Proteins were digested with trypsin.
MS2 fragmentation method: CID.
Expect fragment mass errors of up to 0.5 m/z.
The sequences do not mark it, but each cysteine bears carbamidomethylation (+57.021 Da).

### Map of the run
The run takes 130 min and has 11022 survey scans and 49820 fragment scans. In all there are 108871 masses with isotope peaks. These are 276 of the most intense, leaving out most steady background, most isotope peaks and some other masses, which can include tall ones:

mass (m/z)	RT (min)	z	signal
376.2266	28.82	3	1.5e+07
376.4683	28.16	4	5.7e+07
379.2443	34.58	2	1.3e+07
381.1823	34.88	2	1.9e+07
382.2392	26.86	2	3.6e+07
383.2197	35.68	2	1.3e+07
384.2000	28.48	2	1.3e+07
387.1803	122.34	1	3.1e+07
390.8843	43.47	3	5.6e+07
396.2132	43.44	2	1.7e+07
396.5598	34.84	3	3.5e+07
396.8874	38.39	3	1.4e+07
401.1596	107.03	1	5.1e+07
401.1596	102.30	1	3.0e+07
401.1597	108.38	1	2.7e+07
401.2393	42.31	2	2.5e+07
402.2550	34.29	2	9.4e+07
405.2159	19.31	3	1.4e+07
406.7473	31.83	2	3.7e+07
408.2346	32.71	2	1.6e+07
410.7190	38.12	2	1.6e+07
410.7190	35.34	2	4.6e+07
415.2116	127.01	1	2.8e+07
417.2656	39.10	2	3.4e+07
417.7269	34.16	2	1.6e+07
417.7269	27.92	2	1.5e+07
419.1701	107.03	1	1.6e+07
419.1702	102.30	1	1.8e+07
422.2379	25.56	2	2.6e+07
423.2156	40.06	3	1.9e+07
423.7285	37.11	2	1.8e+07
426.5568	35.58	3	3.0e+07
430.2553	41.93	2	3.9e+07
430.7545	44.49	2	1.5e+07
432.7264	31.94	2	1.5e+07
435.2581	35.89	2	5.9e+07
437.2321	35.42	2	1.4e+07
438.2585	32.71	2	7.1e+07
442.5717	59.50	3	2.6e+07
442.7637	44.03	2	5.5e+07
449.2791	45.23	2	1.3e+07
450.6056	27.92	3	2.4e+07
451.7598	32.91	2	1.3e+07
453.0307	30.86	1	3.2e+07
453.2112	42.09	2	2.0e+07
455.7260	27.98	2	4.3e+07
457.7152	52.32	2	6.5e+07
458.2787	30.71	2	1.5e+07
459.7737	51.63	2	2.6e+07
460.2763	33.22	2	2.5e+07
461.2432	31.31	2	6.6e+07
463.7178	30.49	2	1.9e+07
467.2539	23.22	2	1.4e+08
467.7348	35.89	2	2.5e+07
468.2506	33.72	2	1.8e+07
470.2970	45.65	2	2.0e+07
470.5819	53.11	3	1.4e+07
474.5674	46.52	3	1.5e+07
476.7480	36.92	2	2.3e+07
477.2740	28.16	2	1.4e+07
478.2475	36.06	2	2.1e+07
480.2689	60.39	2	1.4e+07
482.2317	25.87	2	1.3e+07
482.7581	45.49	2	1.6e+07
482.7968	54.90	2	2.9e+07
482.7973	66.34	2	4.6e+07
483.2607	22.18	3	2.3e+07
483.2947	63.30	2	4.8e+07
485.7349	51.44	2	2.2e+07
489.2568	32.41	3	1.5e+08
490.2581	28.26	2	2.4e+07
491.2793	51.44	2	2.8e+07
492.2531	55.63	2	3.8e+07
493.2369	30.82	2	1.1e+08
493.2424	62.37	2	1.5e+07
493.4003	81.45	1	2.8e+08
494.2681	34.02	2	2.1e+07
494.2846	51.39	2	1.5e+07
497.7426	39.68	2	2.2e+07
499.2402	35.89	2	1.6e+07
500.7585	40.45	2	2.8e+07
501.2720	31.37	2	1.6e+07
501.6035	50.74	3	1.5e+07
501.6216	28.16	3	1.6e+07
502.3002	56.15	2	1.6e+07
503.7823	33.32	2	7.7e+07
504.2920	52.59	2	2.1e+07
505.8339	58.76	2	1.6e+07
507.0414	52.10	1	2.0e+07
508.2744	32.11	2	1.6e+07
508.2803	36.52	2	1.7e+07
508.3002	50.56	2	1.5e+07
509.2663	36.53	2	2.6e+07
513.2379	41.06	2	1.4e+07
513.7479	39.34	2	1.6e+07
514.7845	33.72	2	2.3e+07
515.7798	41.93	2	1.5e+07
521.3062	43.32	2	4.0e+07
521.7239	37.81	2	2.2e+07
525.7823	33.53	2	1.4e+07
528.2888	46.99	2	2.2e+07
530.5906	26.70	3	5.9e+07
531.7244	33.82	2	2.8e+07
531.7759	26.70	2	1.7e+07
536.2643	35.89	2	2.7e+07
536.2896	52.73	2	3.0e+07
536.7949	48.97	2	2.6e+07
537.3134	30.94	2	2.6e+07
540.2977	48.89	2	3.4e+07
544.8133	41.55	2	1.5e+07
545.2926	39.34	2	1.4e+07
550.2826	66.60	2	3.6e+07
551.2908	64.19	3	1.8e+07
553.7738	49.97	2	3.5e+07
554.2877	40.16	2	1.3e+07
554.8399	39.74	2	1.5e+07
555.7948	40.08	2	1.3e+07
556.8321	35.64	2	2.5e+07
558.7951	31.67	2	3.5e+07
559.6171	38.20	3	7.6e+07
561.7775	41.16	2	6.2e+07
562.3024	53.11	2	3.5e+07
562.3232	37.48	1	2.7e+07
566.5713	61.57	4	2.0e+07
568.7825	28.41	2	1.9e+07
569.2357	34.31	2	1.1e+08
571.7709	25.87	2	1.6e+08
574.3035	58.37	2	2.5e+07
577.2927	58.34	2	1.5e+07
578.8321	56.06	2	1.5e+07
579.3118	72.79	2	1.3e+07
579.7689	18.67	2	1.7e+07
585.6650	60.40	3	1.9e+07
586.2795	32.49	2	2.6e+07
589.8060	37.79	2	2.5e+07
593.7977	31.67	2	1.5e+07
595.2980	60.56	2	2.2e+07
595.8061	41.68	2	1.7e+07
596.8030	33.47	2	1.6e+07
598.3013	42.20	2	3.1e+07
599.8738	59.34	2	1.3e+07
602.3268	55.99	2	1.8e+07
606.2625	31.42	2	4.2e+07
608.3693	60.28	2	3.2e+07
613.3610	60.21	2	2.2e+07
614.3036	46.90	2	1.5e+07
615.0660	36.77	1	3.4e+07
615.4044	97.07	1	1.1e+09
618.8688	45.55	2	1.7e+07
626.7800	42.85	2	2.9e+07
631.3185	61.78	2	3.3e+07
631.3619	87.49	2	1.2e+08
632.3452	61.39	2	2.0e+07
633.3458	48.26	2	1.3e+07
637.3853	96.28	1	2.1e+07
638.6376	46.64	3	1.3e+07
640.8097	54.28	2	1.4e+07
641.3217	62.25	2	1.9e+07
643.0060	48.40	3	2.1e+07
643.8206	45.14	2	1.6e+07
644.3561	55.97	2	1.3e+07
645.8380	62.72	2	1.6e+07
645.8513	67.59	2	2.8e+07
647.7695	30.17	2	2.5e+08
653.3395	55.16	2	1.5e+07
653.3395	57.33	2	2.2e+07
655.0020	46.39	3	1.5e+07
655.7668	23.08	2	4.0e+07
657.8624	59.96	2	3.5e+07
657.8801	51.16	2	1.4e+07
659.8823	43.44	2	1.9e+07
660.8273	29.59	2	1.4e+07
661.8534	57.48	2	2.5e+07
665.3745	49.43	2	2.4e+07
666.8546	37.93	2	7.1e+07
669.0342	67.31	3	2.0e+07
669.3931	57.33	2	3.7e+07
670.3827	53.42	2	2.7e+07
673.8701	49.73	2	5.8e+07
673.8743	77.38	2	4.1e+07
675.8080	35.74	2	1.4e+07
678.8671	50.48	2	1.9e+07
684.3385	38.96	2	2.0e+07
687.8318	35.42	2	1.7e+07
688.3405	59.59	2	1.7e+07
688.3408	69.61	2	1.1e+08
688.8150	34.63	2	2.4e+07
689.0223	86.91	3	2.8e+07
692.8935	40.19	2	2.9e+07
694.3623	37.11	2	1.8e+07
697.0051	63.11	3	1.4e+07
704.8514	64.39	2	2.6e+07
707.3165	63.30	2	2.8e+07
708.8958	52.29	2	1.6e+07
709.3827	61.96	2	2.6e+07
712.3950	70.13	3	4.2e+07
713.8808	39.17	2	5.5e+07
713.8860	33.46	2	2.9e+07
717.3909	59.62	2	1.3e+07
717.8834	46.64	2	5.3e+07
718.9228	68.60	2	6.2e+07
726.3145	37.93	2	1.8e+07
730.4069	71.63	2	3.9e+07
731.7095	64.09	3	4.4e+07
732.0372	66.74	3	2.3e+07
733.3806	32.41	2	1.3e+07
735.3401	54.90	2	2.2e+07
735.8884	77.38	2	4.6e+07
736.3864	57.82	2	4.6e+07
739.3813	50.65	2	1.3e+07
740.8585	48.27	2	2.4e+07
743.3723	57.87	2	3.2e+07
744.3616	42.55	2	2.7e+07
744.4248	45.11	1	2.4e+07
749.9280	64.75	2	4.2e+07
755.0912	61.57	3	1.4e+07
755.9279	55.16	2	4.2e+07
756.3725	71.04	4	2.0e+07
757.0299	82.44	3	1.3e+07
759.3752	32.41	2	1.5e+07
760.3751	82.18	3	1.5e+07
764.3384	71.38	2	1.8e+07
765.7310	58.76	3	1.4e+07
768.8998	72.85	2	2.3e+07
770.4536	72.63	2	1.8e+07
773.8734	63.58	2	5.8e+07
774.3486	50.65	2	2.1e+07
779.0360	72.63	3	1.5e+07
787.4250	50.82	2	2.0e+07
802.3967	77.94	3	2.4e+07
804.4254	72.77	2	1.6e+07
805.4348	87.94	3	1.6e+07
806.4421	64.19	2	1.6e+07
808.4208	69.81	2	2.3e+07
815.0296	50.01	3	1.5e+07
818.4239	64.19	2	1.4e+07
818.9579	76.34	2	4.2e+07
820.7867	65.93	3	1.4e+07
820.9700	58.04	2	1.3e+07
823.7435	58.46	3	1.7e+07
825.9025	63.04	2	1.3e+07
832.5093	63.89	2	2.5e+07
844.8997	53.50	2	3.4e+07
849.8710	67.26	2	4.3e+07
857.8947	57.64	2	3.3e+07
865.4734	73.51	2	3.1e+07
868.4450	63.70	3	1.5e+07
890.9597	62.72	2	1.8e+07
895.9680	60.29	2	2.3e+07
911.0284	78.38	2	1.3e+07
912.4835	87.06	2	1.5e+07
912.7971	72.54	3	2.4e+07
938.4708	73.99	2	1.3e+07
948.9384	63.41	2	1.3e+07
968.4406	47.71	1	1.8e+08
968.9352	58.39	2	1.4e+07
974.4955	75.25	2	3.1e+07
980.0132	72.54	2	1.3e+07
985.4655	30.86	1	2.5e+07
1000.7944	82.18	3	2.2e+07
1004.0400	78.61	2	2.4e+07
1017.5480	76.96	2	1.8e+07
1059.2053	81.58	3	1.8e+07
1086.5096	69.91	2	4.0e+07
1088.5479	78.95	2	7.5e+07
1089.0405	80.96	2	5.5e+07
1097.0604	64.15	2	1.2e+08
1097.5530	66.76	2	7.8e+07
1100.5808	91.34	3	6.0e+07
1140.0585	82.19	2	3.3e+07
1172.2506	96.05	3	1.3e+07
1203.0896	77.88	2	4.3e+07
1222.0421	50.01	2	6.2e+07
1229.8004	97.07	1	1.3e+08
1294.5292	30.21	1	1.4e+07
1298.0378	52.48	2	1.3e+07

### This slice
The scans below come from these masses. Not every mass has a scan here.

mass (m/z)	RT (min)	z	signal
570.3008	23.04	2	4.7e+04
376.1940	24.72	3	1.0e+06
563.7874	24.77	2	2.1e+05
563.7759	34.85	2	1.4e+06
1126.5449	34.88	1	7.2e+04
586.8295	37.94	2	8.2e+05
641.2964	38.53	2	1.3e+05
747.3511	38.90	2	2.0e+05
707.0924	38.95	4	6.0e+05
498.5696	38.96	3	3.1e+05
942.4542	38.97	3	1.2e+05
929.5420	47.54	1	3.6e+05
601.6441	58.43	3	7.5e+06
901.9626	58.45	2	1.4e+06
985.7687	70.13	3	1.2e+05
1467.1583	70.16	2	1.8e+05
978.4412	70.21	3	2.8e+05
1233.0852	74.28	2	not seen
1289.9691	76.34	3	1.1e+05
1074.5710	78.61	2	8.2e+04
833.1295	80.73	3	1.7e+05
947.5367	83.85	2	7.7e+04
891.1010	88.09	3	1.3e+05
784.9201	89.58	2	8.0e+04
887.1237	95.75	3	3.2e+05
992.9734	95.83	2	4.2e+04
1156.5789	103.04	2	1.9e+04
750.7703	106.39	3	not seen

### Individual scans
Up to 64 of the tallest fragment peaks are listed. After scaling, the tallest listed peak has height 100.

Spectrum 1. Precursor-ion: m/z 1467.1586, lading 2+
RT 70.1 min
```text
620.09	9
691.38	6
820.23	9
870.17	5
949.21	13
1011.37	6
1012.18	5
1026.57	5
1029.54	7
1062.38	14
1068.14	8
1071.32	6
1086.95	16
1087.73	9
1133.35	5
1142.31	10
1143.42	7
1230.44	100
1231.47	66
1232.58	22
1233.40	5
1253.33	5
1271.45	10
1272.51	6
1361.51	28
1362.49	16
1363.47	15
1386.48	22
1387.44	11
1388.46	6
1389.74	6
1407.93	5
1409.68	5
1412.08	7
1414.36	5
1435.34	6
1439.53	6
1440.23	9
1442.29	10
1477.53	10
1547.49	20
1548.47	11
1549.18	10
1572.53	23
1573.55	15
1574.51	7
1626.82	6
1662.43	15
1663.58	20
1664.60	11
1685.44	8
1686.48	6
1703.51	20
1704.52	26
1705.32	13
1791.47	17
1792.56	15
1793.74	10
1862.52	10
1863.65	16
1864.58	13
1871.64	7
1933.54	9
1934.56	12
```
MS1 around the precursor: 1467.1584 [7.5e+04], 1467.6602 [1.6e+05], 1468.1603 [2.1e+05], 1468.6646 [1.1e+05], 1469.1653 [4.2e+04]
Peak annotations: 620.09 y6, 820.23 y8, 949.21 y9, 1062.38 y10, 1071.32 b10, 1133.35 y11, 1142.31 b11, 1143.42 b11 M+1, 1230.44 y12, 1231.47 y12 M+1, 1253.33 b12-H2O, 1271.45 b12, 1272.51 b12 M+1, 1361.51 y13, 1362.49 y13 M+1, 1386.48 b13, 1387.44 b13 M+1, 1439.53 b14-H2O, 1547.49 y15, 1548.47 y15 M+1, 1572.53 b15, 1573.55 b15 M+1, 1662.43 y16, 1703.51 b16, 1704.52 b16 M+1, 1791.47 y17, 1792.56 y17 M+1, 1862.52 y18, 1871.64 b18, 1933.54 y19, 1934.56 y19 M+1
Putative peptide: LGLSIEEEEAAEDADMPALEEAGAEESK - highly likely, 90%

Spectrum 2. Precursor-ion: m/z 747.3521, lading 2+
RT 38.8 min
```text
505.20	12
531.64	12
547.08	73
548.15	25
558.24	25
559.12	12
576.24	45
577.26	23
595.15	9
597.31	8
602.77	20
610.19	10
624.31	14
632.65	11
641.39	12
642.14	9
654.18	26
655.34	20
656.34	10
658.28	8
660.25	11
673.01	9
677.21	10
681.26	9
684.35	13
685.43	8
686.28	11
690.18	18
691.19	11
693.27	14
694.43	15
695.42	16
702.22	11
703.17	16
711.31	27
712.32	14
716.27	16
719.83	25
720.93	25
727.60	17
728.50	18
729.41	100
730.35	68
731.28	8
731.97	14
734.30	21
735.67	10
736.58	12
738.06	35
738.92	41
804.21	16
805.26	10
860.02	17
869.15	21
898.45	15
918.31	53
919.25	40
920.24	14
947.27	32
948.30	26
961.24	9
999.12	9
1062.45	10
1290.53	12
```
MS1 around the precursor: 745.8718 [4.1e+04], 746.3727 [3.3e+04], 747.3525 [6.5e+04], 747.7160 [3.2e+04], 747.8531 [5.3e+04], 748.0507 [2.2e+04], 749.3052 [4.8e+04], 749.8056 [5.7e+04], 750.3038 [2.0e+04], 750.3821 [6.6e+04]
Peak annotations: 531.64 y10++, 547.08 b4, 548.15 b4 M+1, 576.24 y6, 577.26 y6 M+1, 690.18 y7, 691.19 y7 M+1, 716.27 b5-NH3, 738.06 prec-H2O++, 804.21 b6, 805.26 b6 M+1, 918.31 b7, 919.25 b7 M+1, 947.27 y9, 1062.45 y10, 1290.53 b11
Putative peptide: RFQDWANPGSMGK - highly likely, 90%

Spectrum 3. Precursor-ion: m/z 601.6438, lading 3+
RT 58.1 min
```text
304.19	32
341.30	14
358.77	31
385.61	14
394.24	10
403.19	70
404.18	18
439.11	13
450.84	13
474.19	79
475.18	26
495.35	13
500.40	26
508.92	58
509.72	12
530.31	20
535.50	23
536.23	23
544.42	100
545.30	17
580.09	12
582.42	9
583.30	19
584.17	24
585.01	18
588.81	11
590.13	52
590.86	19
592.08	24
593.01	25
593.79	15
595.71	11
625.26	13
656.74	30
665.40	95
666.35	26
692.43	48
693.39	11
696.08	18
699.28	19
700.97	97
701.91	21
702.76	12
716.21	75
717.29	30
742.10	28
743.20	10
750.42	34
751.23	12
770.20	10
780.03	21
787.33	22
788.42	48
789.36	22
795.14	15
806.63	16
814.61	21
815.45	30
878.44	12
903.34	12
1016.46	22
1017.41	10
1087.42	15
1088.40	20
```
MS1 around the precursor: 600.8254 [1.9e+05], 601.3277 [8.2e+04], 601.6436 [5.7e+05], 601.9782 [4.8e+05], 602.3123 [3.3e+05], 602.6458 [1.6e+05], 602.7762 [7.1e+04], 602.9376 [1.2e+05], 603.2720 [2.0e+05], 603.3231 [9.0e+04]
Peak annotations: 304.19 y2, 341.30 b3, 358.77 y6++, 394.24 y7++, 403.19 y3, 404.18 y3 M+1, 450.84 y8++, 474.19 y4, 475.18 y4 M+1, 508.92 b8++, 544.42 b9++, 590.13 y10++, 595.71 prec-H2O+++, 625.26 b5, 665.40 b11++, 699.28 y6-NH3, 700.97 b12++, 716.21 y6, 717.29 y6 M+1, 750.42 b13++, 787.33 y7, 788.42 b6 or y13++, 903.34 b7, 1016.46 b8, 1017.41 b8 M+1
Putative peptide: NIIHFYN[Deamidated]LANQAVER - about even, 50%; or N[Deamidated]IIHFYNLANQAVER - less likely, 20%

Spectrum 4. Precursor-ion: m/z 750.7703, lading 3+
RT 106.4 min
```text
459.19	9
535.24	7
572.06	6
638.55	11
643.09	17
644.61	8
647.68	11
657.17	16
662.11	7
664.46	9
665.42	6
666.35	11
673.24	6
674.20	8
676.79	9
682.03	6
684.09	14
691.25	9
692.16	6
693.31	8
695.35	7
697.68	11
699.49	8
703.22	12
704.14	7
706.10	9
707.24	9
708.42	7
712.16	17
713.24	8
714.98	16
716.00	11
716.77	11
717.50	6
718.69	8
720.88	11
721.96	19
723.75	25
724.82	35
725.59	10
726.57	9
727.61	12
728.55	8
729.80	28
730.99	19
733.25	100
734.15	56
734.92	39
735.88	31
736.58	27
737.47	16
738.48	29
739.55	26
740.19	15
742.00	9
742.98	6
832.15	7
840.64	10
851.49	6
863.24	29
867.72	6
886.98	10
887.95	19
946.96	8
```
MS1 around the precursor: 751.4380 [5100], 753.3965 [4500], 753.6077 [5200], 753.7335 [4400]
Peak annotations: no ion series assigned
Putative peptide: no reliable match

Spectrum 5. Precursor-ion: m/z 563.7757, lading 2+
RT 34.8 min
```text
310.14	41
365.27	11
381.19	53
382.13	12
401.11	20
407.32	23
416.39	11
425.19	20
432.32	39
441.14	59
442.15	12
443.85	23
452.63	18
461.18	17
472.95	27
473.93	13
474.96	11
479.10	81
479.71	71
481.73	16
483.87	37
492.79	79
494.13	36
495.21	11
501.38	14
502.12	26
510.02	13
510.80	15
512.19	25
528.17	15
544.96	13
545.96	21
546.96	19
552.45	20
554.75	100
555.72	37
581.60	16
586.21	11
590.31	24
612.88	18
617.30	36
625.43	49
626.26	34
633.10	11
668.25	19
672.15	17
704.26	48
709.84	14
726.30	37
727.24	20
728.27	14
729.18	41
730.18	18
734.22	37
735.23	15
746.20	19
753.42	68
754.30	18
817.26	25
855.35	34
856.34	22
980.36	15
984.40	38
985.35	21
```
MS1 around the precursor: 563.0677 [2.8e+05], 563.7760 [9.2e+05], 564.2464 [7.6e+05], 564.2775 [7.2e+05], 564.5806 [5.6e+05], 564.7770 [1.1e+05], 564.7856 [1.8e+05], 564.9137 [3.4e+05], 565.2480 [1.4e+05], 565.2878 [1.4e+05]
Peak annotations: 310.14 y2, 381.19 y3, 382.13 y3 M+1, 401.11 b4, 492.79 y8++, 494.13 y4, 495.21 y4 M+1, 502.12 b5, 528.17 y9++, 554.75 prec-H2O++, 625.43 y5, 633.10 b6, 726.30 y6, 727.24 y6 M+1, 746.20 b7, 817.26 b8, 855.35 y7, 856.34 y7 M+1, 980.36 b9, 984.40 y8, 985.35 y8 M+1
Putative peptide: AAEETMLAYK - almost certain, 99%

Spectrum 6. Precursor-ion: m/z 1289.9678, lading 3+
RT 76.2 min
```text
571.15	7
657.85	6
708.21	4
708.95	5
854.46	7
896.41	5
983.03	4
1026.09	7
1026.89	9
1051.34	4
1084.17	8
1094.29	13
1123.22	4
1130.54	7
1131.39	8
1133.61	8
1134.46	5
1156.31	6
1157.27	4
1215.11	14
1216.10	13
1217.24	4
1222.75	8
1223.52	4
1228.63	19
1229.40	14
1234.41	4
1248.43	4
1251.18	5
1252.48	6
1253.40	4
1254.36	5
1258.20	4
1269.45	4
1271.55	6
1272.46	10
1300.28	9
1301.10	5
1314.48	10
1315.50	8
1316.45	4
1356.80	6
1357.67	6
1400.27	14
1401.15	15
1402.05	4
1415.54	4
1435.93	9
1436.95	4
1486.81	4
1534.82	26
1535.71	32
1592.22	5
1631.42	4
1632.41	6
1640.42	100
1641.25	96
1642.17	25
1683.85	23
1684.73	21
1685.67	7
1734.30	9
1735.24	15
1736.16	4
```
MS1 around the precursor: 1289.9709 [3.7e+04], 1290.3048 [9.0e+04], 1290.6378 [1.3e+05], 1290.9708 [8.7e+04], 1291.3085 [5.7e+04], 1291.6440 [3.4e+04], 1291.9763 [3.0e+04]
Peak annotations: 657.85 y12++, 854.46 y15++, 896.41 y8, 983.03 y18++, 1026.89 y19++, 1084.17 y20++, 1094.29 y31+++, 1130.54 y10, 1133.61 y21++, 1215.11 y22++, 1228.63 y35+++, 1271.55 y23++, 1300.28 y24++, 1314.48 y12, 1315.50 y12 M+1, 1356.80 y25++, 1400.27 y26++, 1415.54 y13, 1435.93 y27++, 1534.82 y29++, 1640.42 y31++, 1683.85 y32++ or b17-H2O, 1734.30 y33++
Putative peptide: IASETSPNPTASIGLYVDSGSIYETPSSFGATHLLER - almost certain, 99%

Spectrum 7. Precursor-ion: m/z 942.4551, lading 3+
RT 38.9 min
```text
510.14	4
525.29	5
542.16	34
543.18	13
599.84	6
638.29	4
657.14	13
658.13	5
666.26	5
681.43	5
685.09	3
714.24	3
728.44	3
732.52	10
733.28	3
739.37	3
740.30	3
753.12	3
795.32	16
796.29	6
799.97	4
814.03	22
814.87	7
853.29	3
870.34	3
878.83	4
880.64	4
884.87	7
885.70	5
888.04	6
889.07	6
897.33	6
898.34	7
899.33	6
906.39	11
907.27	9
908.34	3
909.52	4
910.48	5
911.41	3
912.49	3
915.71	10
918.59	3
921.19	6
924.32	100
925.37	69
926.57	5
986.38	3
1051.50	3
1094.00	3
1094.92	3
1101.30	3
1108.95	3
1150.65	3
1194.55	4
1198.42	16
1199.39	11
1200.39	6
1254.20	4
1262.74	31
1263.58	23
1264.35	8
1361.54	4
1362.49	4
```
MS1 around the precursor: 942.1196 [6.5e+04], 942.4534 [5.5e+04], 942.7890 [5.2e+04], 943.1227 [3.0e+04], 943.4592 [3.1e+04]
Peak annotations: 525.29 y4, 638.29 y5, 732.52 b15++, 814.03 b16++, 906.39 b18++, 1051.50 y19++, 1094.00 b21++, 1150.65 b22++, 1198.42 y10, 1199.39 y10 M+1, 1262.74 y23++, 1361.54 y11, 1362.49 y11 M+1
Putative peptide: TAKPLVISHEGASGDYPSCTDISYQK picked at isotope +1 - highly likely, 90%

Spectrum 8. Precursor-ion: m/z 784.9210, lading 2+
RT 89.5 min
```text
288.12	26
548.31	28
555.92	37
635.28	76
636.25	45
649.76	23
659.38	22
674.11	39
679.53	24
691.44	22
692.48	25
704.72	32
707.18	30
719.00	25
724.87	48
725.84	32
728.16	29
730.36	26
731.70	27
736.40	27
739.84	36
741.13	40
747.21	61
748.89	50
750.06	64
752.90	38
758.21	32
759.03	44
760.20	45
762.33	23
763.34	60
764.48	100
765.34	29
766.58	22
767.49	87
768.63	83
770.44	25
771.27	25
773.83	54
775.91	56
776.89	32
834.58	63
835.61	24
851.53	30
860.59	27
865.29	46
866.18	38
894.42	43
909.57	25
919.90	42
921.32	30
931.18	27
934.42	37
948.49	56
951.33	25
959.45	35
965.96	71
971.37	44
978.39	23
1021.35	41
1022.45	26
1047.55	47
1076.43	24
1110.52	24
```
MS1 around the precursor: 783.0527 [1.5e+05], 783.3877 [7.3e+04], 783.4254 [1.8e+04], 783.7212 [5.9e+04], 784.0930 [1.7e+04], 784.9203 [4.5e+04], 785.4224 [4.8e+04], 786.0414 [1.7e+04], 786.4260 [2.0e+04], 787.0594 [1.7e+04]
Peak annotations: 288.12 y2, 548.31 y4, 635.28 y5, 692.48 b6, 764.48 y6, 765.34 y6 M+1, 775.91 prec-H2O++, 934.42 b8, 948.49 y8, 1021.35 b9, 1022.45 b9 M+1, 1076.43 y9
Putative peptide: EYSLQALESFLLR - almost certain, 99%

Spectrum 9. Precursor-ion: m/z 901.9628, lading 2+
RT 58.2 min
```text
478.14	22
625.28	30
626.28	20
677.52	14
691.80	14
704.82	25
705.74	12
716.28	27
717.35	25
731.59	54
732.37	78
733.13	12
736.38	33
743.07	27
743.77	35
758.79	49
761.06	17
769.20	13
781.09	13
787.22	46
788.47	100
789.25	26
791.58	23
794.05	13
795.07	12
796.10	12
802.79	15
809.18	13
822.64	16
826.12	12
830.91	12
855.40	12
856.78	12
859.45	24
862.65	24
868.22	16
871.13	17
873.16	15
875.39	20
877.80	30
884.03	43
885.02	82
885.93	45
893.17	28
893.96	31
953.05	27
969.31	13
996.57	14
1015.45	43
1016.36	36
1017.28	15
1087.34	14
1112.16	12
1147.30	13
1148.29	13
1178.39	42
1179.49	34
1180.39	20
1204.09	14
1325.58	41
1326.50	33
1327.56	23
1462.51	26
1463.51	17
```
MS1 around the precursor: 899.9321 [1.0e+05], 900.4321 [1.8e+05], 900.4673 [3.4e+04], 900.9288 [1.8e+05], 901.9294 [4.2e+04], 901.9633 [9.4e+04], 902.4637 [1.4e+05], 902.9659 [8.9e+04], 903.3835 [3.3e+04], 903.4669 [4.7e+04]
Peak annotations: 478.14 b4, 625.28 b5, 716.28 y6, 787.22 y7, 788.47 b6 or y13++, 893.17 prec-H2O++, 1015.45 y9, 1087.34 b9, 1178.39 y10, 1179.49 y10 M+1, 1325.58 y11, 1326.50 y11 M+1, 1462.51 y12, 1463.51 y12 M+1
Putative peptide: NIIHFYN[Deamidated]LANQAVER - about even, 60%

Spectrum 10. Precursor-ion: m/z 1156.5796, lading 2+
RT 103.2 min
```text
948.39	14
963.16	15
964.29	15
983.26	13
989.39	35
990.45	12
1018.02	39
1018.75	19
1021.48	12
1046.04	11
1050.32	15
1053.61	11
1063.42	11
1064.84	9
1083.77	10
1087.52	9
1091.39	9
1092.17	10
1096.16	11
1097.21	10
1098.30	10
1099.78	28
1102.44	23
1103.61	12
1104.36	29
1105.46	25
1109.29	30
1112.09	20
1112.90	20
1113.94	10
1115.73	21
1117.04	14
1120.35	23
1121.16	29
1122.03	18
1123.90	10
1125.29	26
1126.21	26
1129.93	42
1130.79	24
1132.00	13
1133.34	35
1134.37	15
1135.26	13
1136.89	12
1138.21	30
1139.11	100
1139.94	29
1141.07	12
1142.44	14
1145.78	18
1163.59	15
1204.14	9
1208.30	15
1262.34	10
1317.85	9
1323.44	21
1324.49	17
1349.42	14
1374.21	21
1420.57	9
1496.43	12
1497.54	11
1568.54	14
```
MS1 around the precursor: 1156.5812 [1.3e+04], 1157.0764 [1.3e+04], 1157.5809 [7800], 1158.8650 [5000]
Peak annotations: 963.16 b9, 989.39 y9, 990.45 y9 M+1, 1050.32 b10, 1104.36 y10, 1105.46 y10 M+1, 1120.35 b11-NH3, 1262.34 y12, 1323.44 b13, 1324.49 b13 M+1, 1349.42 y13, 1420.57 b14, 1496.43 y14, 1497.54 y14 M+1
Putative peptide: ENALAFVAFSSADPGLQILDYA - less likely, 25%

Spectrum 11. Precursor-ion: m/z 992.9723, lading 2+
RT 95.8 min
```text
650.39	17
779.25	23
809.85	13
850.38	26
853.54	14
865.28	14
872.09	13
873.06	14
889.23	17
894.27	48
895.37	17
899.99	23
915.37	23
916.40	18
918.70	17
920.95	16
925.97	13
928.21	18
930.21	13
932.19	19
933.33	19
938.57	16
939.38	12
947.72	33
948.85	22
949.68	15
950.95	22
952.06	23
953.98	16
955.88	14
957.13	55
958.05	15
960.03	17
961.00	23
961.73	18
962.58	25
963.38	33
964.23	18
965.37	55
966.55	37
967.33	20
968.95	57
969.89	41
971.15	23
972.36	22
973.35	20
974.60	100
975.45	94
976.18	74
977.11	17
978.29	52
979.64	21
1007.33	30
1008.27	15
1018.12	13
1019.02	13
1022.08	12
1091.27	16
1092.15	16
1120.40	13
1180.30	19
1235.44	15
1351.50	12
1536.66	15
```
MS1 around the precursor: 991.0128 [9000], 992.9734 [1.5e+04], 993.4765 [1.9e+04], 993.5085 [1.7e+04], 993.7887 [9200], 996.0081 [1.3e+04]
Peak annotations: 650.39 y6, 779.25 y7, 850.38 y15++, 865.28 b8, 894.27 y8, 895.37 y8 M+1, 899.99 y16++, 978.29 b9, 1007.33 y9, 1008.27 y9 M+1, 1091.27 b10, 1120.40 y10, 1235.44 y11, 1536.66 y14
Putative peptide: DAVYDADDLLDEFATLAK - almost certain, 99%

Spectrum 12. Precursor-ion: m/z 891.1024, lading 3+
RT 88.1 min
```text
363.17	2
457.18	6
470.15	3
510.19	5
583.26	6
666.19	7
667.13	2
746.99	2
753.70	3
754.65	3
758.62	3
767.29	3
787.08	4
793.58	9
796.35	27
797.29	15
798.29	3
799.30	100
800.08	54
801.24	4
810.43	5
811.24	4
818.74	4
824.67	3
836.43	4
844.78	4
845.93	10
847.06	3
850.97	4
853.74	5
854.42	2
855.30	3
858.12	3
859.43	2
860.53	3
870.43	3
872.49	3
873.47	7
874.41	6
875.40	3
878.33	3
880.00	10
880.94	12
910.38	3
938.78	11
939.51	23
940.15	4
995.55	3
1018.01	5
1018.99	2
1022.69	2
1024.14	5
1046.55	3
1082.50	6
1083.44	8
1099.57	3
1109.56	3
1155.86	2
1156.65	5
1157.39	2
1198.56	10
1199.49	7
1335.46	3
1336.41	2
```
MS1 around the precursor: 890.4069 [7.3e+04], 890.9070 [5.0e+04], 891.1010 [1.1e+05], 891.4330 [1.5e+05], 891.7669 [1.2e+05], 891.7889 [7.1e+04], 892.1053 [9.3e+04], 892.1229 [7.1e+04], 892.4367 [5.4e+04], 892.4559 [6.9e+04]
Peak annotations: no ion series assigned
Putative peptide: not identified

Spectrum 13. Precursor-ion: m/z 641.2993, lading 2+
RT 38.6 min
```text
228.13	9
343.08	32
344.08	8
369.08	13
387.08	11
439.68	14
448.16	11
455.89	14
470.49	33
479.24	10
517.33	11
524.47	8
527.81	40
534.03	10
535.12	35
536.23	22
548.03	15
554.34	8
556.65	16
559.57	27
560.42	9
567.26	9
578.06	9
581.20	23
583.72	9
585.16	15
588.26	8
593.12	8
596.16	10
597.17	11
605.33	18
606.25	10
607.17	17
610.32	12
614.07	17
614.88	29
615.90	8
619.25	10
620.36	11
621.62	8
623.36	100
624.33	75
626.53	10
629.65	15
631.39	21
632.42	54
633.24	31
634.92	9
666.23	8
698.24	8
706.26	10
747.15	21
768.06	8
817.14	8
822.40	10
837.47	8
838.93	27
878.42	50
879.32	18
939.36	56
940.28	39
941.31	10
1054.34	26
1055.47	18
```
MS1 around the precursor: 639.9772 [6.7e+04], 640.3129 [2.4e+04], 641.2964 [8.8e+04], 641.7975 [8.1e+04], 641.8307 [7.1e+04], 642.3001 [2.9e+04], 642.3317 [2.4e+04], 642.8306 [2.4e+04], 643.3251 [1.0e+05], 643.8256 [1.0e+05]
Peak annotations: 228.13 b2, 343.08 b3, 448.16 y3, 470.49 y8++, 527.81 y9++, 535.12 y4, 632.42 prec-H2O++, 698.24 y5, 747.15 b7, 817.14 b8-NH3, 939.36 y8, 940.28 y8 M+1, 1054.34 y9, 1055.47 y9 M+1
Putative peptide: LNDPSGYSSWR - about even, 60%

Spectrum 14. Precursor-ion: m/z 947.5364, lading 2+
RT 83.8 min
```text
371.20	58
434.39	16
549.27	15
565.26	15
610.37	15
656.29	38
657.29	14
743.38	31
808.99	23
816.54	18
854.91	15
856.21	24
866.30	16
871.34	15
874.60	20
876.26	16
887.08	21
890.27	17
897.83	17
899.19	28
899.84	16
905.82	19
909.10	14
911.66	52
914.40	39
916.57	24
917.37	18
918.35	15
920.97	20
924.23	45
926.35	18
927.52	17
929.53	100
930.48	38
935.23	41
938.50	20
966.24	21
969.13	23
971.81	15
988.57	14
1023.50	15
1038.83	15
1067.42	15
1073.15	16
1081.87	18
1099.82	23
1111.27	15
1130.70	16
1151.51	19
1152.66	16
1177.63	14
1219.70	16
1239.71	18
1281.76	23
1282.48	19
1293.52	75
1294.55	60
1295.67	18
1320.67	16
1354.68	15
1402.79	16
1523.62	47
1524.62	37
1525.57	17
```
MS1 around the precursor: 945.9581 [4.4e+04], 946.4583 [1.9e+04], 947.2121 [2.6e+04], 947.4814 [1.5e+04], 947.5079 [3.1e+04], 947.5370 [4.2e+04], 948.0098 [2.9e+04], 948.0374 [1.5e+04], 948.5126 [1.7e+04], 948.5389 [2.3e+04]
Peak annotations: 371.20 y3, 610.37 b7, 656.29 y6, 657.29 y6 M+1, 743.38 y7, 938.50 prec-H2O++, 1151.51 b12, 1152.66 b12 M+1, 1523.62 b16, 1524.62 b16 M+1
Putative peptide: LALGALALEDALSN[Deamidated]GLPVR - less likely, 30%

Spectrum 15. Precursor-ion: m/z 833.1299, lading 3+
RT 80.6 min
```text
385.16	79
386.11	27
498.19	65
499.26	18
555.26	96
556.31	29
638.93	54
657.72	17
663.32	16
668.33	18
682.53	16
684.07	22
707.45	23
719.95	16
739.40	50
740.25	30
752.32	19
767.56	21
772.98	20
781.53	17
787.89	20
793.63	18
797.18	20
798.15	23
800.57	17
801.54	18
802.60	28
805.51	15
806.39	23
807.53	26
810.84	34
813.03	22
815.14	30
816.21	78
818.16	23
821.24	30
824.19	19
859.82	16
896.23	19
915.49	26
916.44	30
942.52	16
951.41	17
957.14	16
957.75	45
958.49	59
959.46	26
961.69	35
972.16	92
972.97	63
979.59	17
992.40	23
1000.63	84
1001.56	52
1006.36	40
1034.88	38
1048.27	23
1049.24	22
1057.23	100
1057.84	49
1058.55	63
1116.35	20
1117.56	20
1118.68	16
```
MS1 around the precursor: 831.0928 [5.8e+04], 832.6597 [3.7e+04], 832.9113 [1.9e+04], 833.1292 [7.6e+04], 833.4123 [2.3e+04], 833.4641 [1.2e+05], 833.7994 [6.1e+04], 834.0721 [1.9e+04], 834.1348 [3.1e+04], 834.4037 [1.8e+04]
Peak annotations: 385.16 y3, 386.11 y3 M+1, 498.19 y4, 499.26 y4 M+1, 555.26 y5, 556.31 y5 M+1, 668.33 y6, 719.95 b13++, 781.53 y7, 801.54 b14++, 915.49 b16++, 916.44 y16++, 972.16 b17++, 1000.63 b18++, 1057.23 b19++
Putative peptide: IPEKPTCLVELTGYDLIGLPLR - highly likely, 90%

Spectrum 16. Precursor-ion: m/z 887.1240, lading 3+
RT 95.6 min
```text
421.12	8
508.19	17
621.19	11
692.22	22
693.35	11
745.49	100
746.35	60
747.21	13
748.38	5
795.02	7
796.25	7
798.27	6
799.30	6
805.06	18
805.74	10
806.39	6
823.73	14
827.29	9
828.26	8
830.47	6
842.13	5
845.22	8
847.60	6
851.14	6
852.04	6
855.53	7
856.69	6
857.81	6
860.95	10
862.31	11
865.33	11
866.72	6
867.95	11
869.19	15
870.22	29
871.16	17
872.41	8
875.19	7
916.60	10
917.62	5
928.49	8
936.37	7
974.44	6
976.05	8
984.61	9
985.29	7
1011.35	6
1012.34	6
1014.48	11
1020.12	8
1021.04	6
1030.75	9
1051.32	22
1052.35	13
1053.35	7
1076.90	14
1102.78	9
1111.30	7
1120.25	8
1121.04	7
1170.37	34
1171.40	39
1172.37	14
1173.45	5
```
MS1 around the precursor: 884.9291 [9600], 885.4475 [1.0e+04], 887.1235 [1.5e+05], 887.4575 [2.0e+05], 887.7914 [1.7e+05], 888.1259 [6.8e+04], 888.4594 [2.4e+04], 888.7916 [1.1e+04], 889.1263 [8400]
Peak annotations: 421.12 y3, 508.19 y4, 621.19 y5, 692.22 y6, 693.35 y6 M+1, 745.49 y13++, 795.02 y14++, 805.06 b14++ or y7, 823.73 y15++, 862.31 b15++, 916.60 y16++, 936.37 y8, 984.61 b17++, 1014.48 b8, 1020.12 b18++, 1051.32 y9, 1052.35 y9 M+1, 1076.90 b19++, 1120.25 b20++, 1170.37 b10
Putative peptide: DKEDILNWGVPNNIDMIALSFVR - almost certain, 99%

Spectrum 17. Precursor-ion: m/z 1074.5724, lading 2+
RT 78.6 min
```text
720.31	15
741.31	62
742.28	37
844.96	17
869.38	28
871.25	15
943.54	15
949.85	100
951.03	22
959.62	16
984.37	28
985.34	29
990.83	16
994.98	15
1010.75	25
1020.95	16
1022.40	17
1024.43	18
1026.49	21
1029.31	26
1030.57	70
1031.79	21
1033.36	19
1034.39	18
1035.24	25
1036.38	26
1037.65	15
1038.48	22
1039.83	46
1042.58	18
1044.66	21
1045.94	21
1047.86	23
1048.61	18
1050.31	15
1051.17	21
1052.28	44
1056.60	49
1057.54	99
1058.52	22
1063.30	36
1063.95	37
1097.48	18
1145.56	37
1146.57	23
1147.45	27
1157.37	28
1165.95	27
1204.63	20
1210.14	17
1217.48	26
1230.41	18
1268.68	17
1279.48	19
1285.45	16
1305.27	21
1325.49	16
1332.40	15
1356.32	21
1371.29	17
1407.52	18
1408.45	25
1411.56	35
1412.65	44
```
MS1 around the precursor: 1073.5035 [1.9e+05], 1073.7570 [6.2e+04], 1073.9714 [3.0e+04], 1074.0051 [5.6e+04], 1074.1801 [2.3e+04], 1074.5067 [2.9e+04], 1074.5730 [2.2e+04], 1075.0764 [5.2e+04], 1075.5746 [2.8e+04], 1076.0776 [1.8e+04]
Peak annotations: 741.31 y6, 742.28 y6 M+1, 869.38 y7, 949.85 y17++, 984.37 y8, 1033.36 b10-H2O, 1097.48 y9, 1279.48 b12, 1407.52 b13, 1411.56 y13
Putative peptide: SYPIYIGSGLLDQPDLLQR - highly likely, 90%

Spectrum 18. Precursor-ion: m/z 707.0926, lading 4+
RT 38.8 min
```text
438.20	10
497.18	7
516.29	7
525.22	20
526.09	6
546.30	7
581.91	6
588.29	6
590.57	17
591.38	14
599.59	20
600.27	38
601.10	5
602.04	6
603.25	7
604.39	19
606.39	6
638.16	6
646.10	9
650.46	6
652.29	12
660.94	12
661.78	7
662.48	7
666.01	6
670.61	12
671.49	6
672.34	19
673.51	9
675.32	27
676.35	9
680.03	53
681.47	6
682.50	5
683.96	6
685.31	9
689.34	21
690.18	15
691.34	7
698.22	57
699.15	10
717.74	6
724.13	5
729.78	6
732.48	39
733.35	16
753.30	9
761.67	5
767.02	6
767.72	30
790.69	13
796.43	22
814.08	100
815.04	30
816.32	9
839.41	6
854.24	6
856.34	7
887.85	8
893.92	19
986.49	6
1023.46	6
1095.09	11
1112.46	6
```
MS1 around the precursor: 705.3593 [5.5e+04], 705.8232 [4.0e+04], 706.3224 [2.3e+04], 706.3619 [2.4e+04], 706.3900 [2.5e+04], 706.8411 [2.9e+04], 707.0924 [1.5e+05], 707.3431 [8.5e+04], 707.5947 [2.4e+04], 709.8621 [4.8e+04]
Peak annotations: 438.20 y3, 525.22 y4, 526.09 y4 M+1, 600.27 y10++, 675.32 b14++, 732.48 b15++, 753.30 y6, 767.72 y13++ or b22+++, 814.08 b16++
Putative peptide: TAKPLVISHEGASGDYPSCTDISYQK picked at isotope +1 - highly likely, 90%

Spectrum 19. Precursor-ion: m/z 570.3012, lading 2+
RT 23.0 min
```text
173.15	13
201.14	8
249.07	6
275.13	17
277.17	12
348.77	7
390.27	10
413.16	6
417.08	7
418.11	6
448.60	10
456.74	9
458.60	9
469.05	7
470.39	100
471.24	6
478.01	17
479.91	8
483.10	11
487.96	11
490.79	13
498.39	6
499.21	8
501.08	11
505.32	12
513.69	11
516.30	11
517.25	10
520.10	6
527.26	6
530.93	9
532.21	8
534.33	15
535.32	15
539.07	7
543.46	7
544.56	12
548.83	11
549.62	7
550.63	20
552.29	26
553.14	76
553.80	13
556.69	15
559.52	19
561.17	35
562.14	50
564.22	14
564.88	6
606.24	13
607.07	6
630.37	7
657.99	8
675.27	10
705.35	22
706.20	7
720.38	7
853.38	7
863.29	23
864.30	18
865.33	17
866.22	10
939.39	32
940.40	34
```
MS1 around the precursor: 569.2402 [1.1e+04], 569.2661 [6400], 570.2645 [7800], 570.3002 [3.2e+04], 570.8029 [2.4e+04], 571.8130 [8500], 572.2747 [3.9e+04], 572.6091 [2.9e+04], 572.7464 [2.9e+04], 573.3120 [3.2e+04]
Peak annotations: 173.15 a2, 201.14 b2, 275.13 y2, 390.27 y3, 417.08 b4-H2O, 470.39 y8++, 505.32 y4, 516.30 b5-H2O, 534.33 b5, 561.17 prec-H2O++, 562.14 prec-NH3++, 606.24 y5, 607.07 y5 M+1, 705.35 y6, 706.20 y6 M+1, 939.39 y8
Putative peptide: TVSFVTDDKK - almost certain, 99%

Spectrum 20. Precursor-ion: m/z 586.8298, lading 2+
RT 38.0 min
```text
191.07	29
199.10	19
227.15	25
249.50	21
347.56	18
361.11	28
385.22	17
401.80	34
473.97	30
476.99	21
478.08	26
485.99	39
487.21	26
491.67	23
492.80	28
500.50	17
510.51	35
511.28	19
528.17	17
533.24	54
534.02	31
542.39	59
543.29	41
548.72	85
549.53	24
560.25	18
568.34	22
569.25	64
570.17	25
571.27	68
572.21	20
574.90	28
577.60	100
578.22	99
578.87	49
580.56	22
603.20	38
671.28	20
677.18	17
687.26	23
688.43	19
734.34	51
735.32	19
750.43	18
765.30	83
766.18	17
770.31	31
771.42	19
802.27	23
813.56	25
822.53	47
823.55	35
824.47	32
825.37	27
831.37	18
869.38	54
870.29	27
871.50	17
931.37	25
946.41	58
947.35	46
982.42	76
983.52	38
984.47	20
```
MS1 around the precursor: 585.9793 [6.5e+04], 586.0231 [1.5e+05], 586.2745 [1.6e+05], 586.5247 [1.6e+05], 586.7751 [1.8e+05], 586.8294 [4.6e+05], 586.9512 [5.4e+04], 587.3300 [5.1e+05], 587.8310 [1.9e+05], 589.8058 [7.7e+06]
Peak annotations: 191.07 y2, 385.22 y4-H2O, 485.99 b4, 542.39 b11++, 577.60 prec-H2O++, 671.28 b7, 687.26 y8, 770.31 b8, 771.42 b8 M+1, 802.27 y9, 869.38 b9, 870.29 b9 M+1, 931.37 y10, 982.42 b10, 983.52 b10 M+1
Putative peptide: IKEN[Deamidated]GGAVVLTA - about even, 50%; or IKEN[Deamidated]GGAVVITA - about even, 50%

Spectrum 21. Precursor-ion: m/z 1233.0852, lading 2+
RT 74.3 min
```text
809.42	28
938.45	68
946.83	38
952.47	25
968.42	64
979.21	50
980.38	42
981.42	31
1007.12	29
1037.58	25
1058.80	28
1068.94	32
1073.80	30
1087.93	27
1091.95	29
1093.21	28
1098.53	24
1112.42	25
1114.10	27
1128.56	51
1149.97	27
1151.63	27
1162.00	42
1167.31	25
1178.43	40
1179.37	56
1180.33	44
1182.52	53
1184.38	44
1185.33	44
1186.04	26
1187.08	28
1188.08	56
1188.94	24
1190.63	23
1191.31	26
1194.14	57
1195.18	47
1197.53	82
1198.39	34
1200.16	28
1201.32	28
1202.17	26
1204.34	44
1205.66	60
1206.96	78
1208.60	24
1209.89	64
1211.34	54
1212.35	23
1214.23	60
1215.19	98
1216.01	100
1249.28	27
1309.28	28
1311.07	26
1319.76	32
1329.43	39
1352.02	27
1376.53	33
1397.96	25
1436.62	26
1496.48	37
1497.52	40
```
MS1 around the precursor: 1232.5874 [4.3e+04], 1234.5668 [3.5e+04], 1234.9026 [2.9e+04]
Peak annotations: 809.42 y7, 968.42 b9, 979.21 y9, 1167.31 b11-NH3, 1179.37 y11, 1180.33 y11 M+1, 1184.38 b11, 1496.48 y14, 1497.52 y14 M+1
Putative peptide: GPDLNLMQVDTTSLGLSEEDAMK picked at isotope +1 - less likely, 25%

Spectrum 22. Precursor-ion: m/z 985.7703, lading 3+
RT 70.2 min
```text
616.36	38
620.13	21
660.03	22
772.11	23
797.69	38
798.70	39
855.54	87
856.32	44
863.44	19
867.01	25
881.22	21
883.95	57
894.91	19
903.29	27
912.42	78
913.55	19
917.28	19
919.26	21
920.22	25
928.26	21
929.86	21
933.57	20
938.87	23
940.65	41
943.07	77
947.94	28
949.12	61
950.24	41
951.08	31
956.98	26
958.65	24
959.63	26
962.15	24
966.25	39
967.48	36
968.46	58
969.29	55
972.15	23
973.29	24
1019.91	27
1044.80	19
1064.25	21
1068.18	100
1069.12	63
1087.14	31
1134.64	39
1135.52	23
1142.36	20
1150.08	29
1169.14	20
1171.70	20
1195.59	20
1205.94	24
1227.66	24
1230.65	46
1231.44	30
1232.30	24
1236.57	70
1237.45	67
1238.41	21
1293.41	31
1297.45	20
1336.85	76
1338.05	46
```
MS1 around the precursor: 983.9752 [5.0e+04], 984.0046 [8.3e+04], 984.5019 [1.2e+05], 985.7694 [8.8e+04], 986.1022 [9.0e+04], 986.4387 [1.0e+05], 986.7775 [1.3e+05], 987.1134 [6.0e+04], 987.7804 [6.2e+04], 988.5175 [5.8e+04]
Peak annotations: 620.13 y6, 797.69 b15++, 863.44 b16++, 943.07 y18++, 1142.36 b11, 1230.65 y12, 1236.57 y23++, 1293.41 y24++, 1297.45 b25++, 1336.85 y25++
Putative peptide: LGLSIEEEEAAEDADMPALEEAGAEESK plus a sodium ion in place of a proton (+21.982 Da), site not determined - about even, 40%

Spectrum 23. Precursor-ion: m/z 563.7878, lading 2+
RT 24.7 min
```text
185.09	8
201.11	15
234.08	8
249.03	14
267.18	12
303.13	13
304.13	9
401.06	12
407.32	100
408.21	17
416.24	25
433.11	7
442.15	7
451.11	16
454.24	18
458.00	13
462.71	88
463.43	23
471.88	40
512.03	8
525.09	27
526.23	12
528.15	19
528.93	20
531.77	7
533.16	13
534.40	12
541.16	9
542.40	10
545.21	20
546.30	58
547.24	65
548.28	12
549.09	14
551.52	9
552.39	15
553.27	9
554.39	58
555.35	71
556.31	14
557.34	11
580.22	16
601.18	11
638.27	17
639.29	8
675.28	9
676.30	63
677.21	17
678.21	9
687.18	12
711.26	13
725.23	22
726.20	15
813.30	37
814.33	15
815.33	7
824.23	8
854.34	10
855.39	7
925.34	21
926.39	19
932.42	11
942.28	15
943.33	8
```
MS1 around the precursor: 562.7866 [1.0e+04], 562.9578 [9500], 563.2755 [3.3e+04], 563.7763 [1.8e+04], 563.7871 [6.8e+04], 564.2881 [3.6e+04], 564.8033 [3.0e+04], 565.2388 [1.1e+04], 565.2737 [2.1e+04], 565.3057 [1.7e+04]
Peak annotations: 185.09 b2, 303.13 y2, 407.32 y6++, 416.24 y3, 433.11 b4-H2O, 451.11 b4, 462.71 y7-H2O++, 471.88 y7++, 547.24 y4, 548.28 y4 M+1, 554.39 prec-H2O++, 580.22 b5, 676.30 y5, 677.21 y5 M+1, 711.26 b6, 813.30 y6, 814.33 y6 M+1, 824.23 b7, 925.34 y7-NH3, 942.28 y7, 943.33 y7 M+1
Putative peptide: ALEHEMLQR - almost certain, 99%

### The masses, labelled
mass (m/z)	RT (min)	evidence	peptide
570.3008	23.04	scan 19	TVSFVTDDKK
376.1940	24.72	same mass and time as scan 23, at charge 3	ALEHEMLQR
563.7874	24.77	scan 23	ALEHEMLQR
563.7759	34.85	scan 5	AAEETMLAYK
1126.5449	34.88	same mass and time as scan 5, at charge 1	AAEETMLAYK
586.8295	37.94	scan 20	IKEN[Deamidated]GGAVVLTA (I or L uncertain)
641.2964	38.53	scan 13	LNDPSGYSSWR (uncertain)
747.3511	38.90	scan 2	RFQDWANPGSMGK
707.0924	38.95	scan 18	TAKPLVISHEGASGDYPSCTDISYQK picked at isotope +1
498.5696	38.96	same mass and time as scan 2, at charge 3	RFQDWANPGSMGK
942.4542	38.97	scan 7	TAKPLVISHEGASGDYPSCTDISYQK picked at isotope +1
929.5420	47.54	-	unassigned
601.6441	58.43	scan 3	NIIHFYN[Deamidated]LANQAVER (only a guess)
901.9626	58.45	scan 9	NIIHFYN[Deamidated]LANQAVER (uncertain)
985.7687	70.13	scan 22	LGLSIEEEEAAEDADMPALEEAGAEESK with a sodium ion in place of a proton (+21.982 Da) (unlocalised) (only a guess)
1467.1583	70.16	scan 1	LGLSIEEEEAAEDADMPALEEAGAEESK
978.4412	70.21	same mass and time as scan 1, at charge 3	LGLSIEEEEAAEDADMPALEEAGAEESK
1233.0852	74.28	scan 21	GPDLNLMQVDTTSLGLSEEDAMK picked at isotope +1 (only a guess)
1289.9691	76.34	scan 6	IASETSPNPTASIGLYVDSGSIYETPSSFGATHLLER
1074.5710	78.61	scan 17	SYPIYIGSGLLDQPDLLQR
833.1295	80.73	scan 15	IPEKPTCLVELTGYDLIGLPLR
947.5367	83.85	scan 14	LALGALALEDALSN[Deamidated]GLPVR (only a guess)
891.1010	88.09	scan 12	unassigned
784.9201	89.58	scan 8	EYSLQALESFLLR
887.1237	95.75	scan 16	DKEDILNWGVPNNIDMIALSFVR
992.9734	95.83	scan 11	DAVYDADDLLDEFATLAK
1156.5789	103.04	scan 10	ENALAFVAFSSADPGLQILDYA (only a guess)
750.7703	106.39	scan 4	unassigned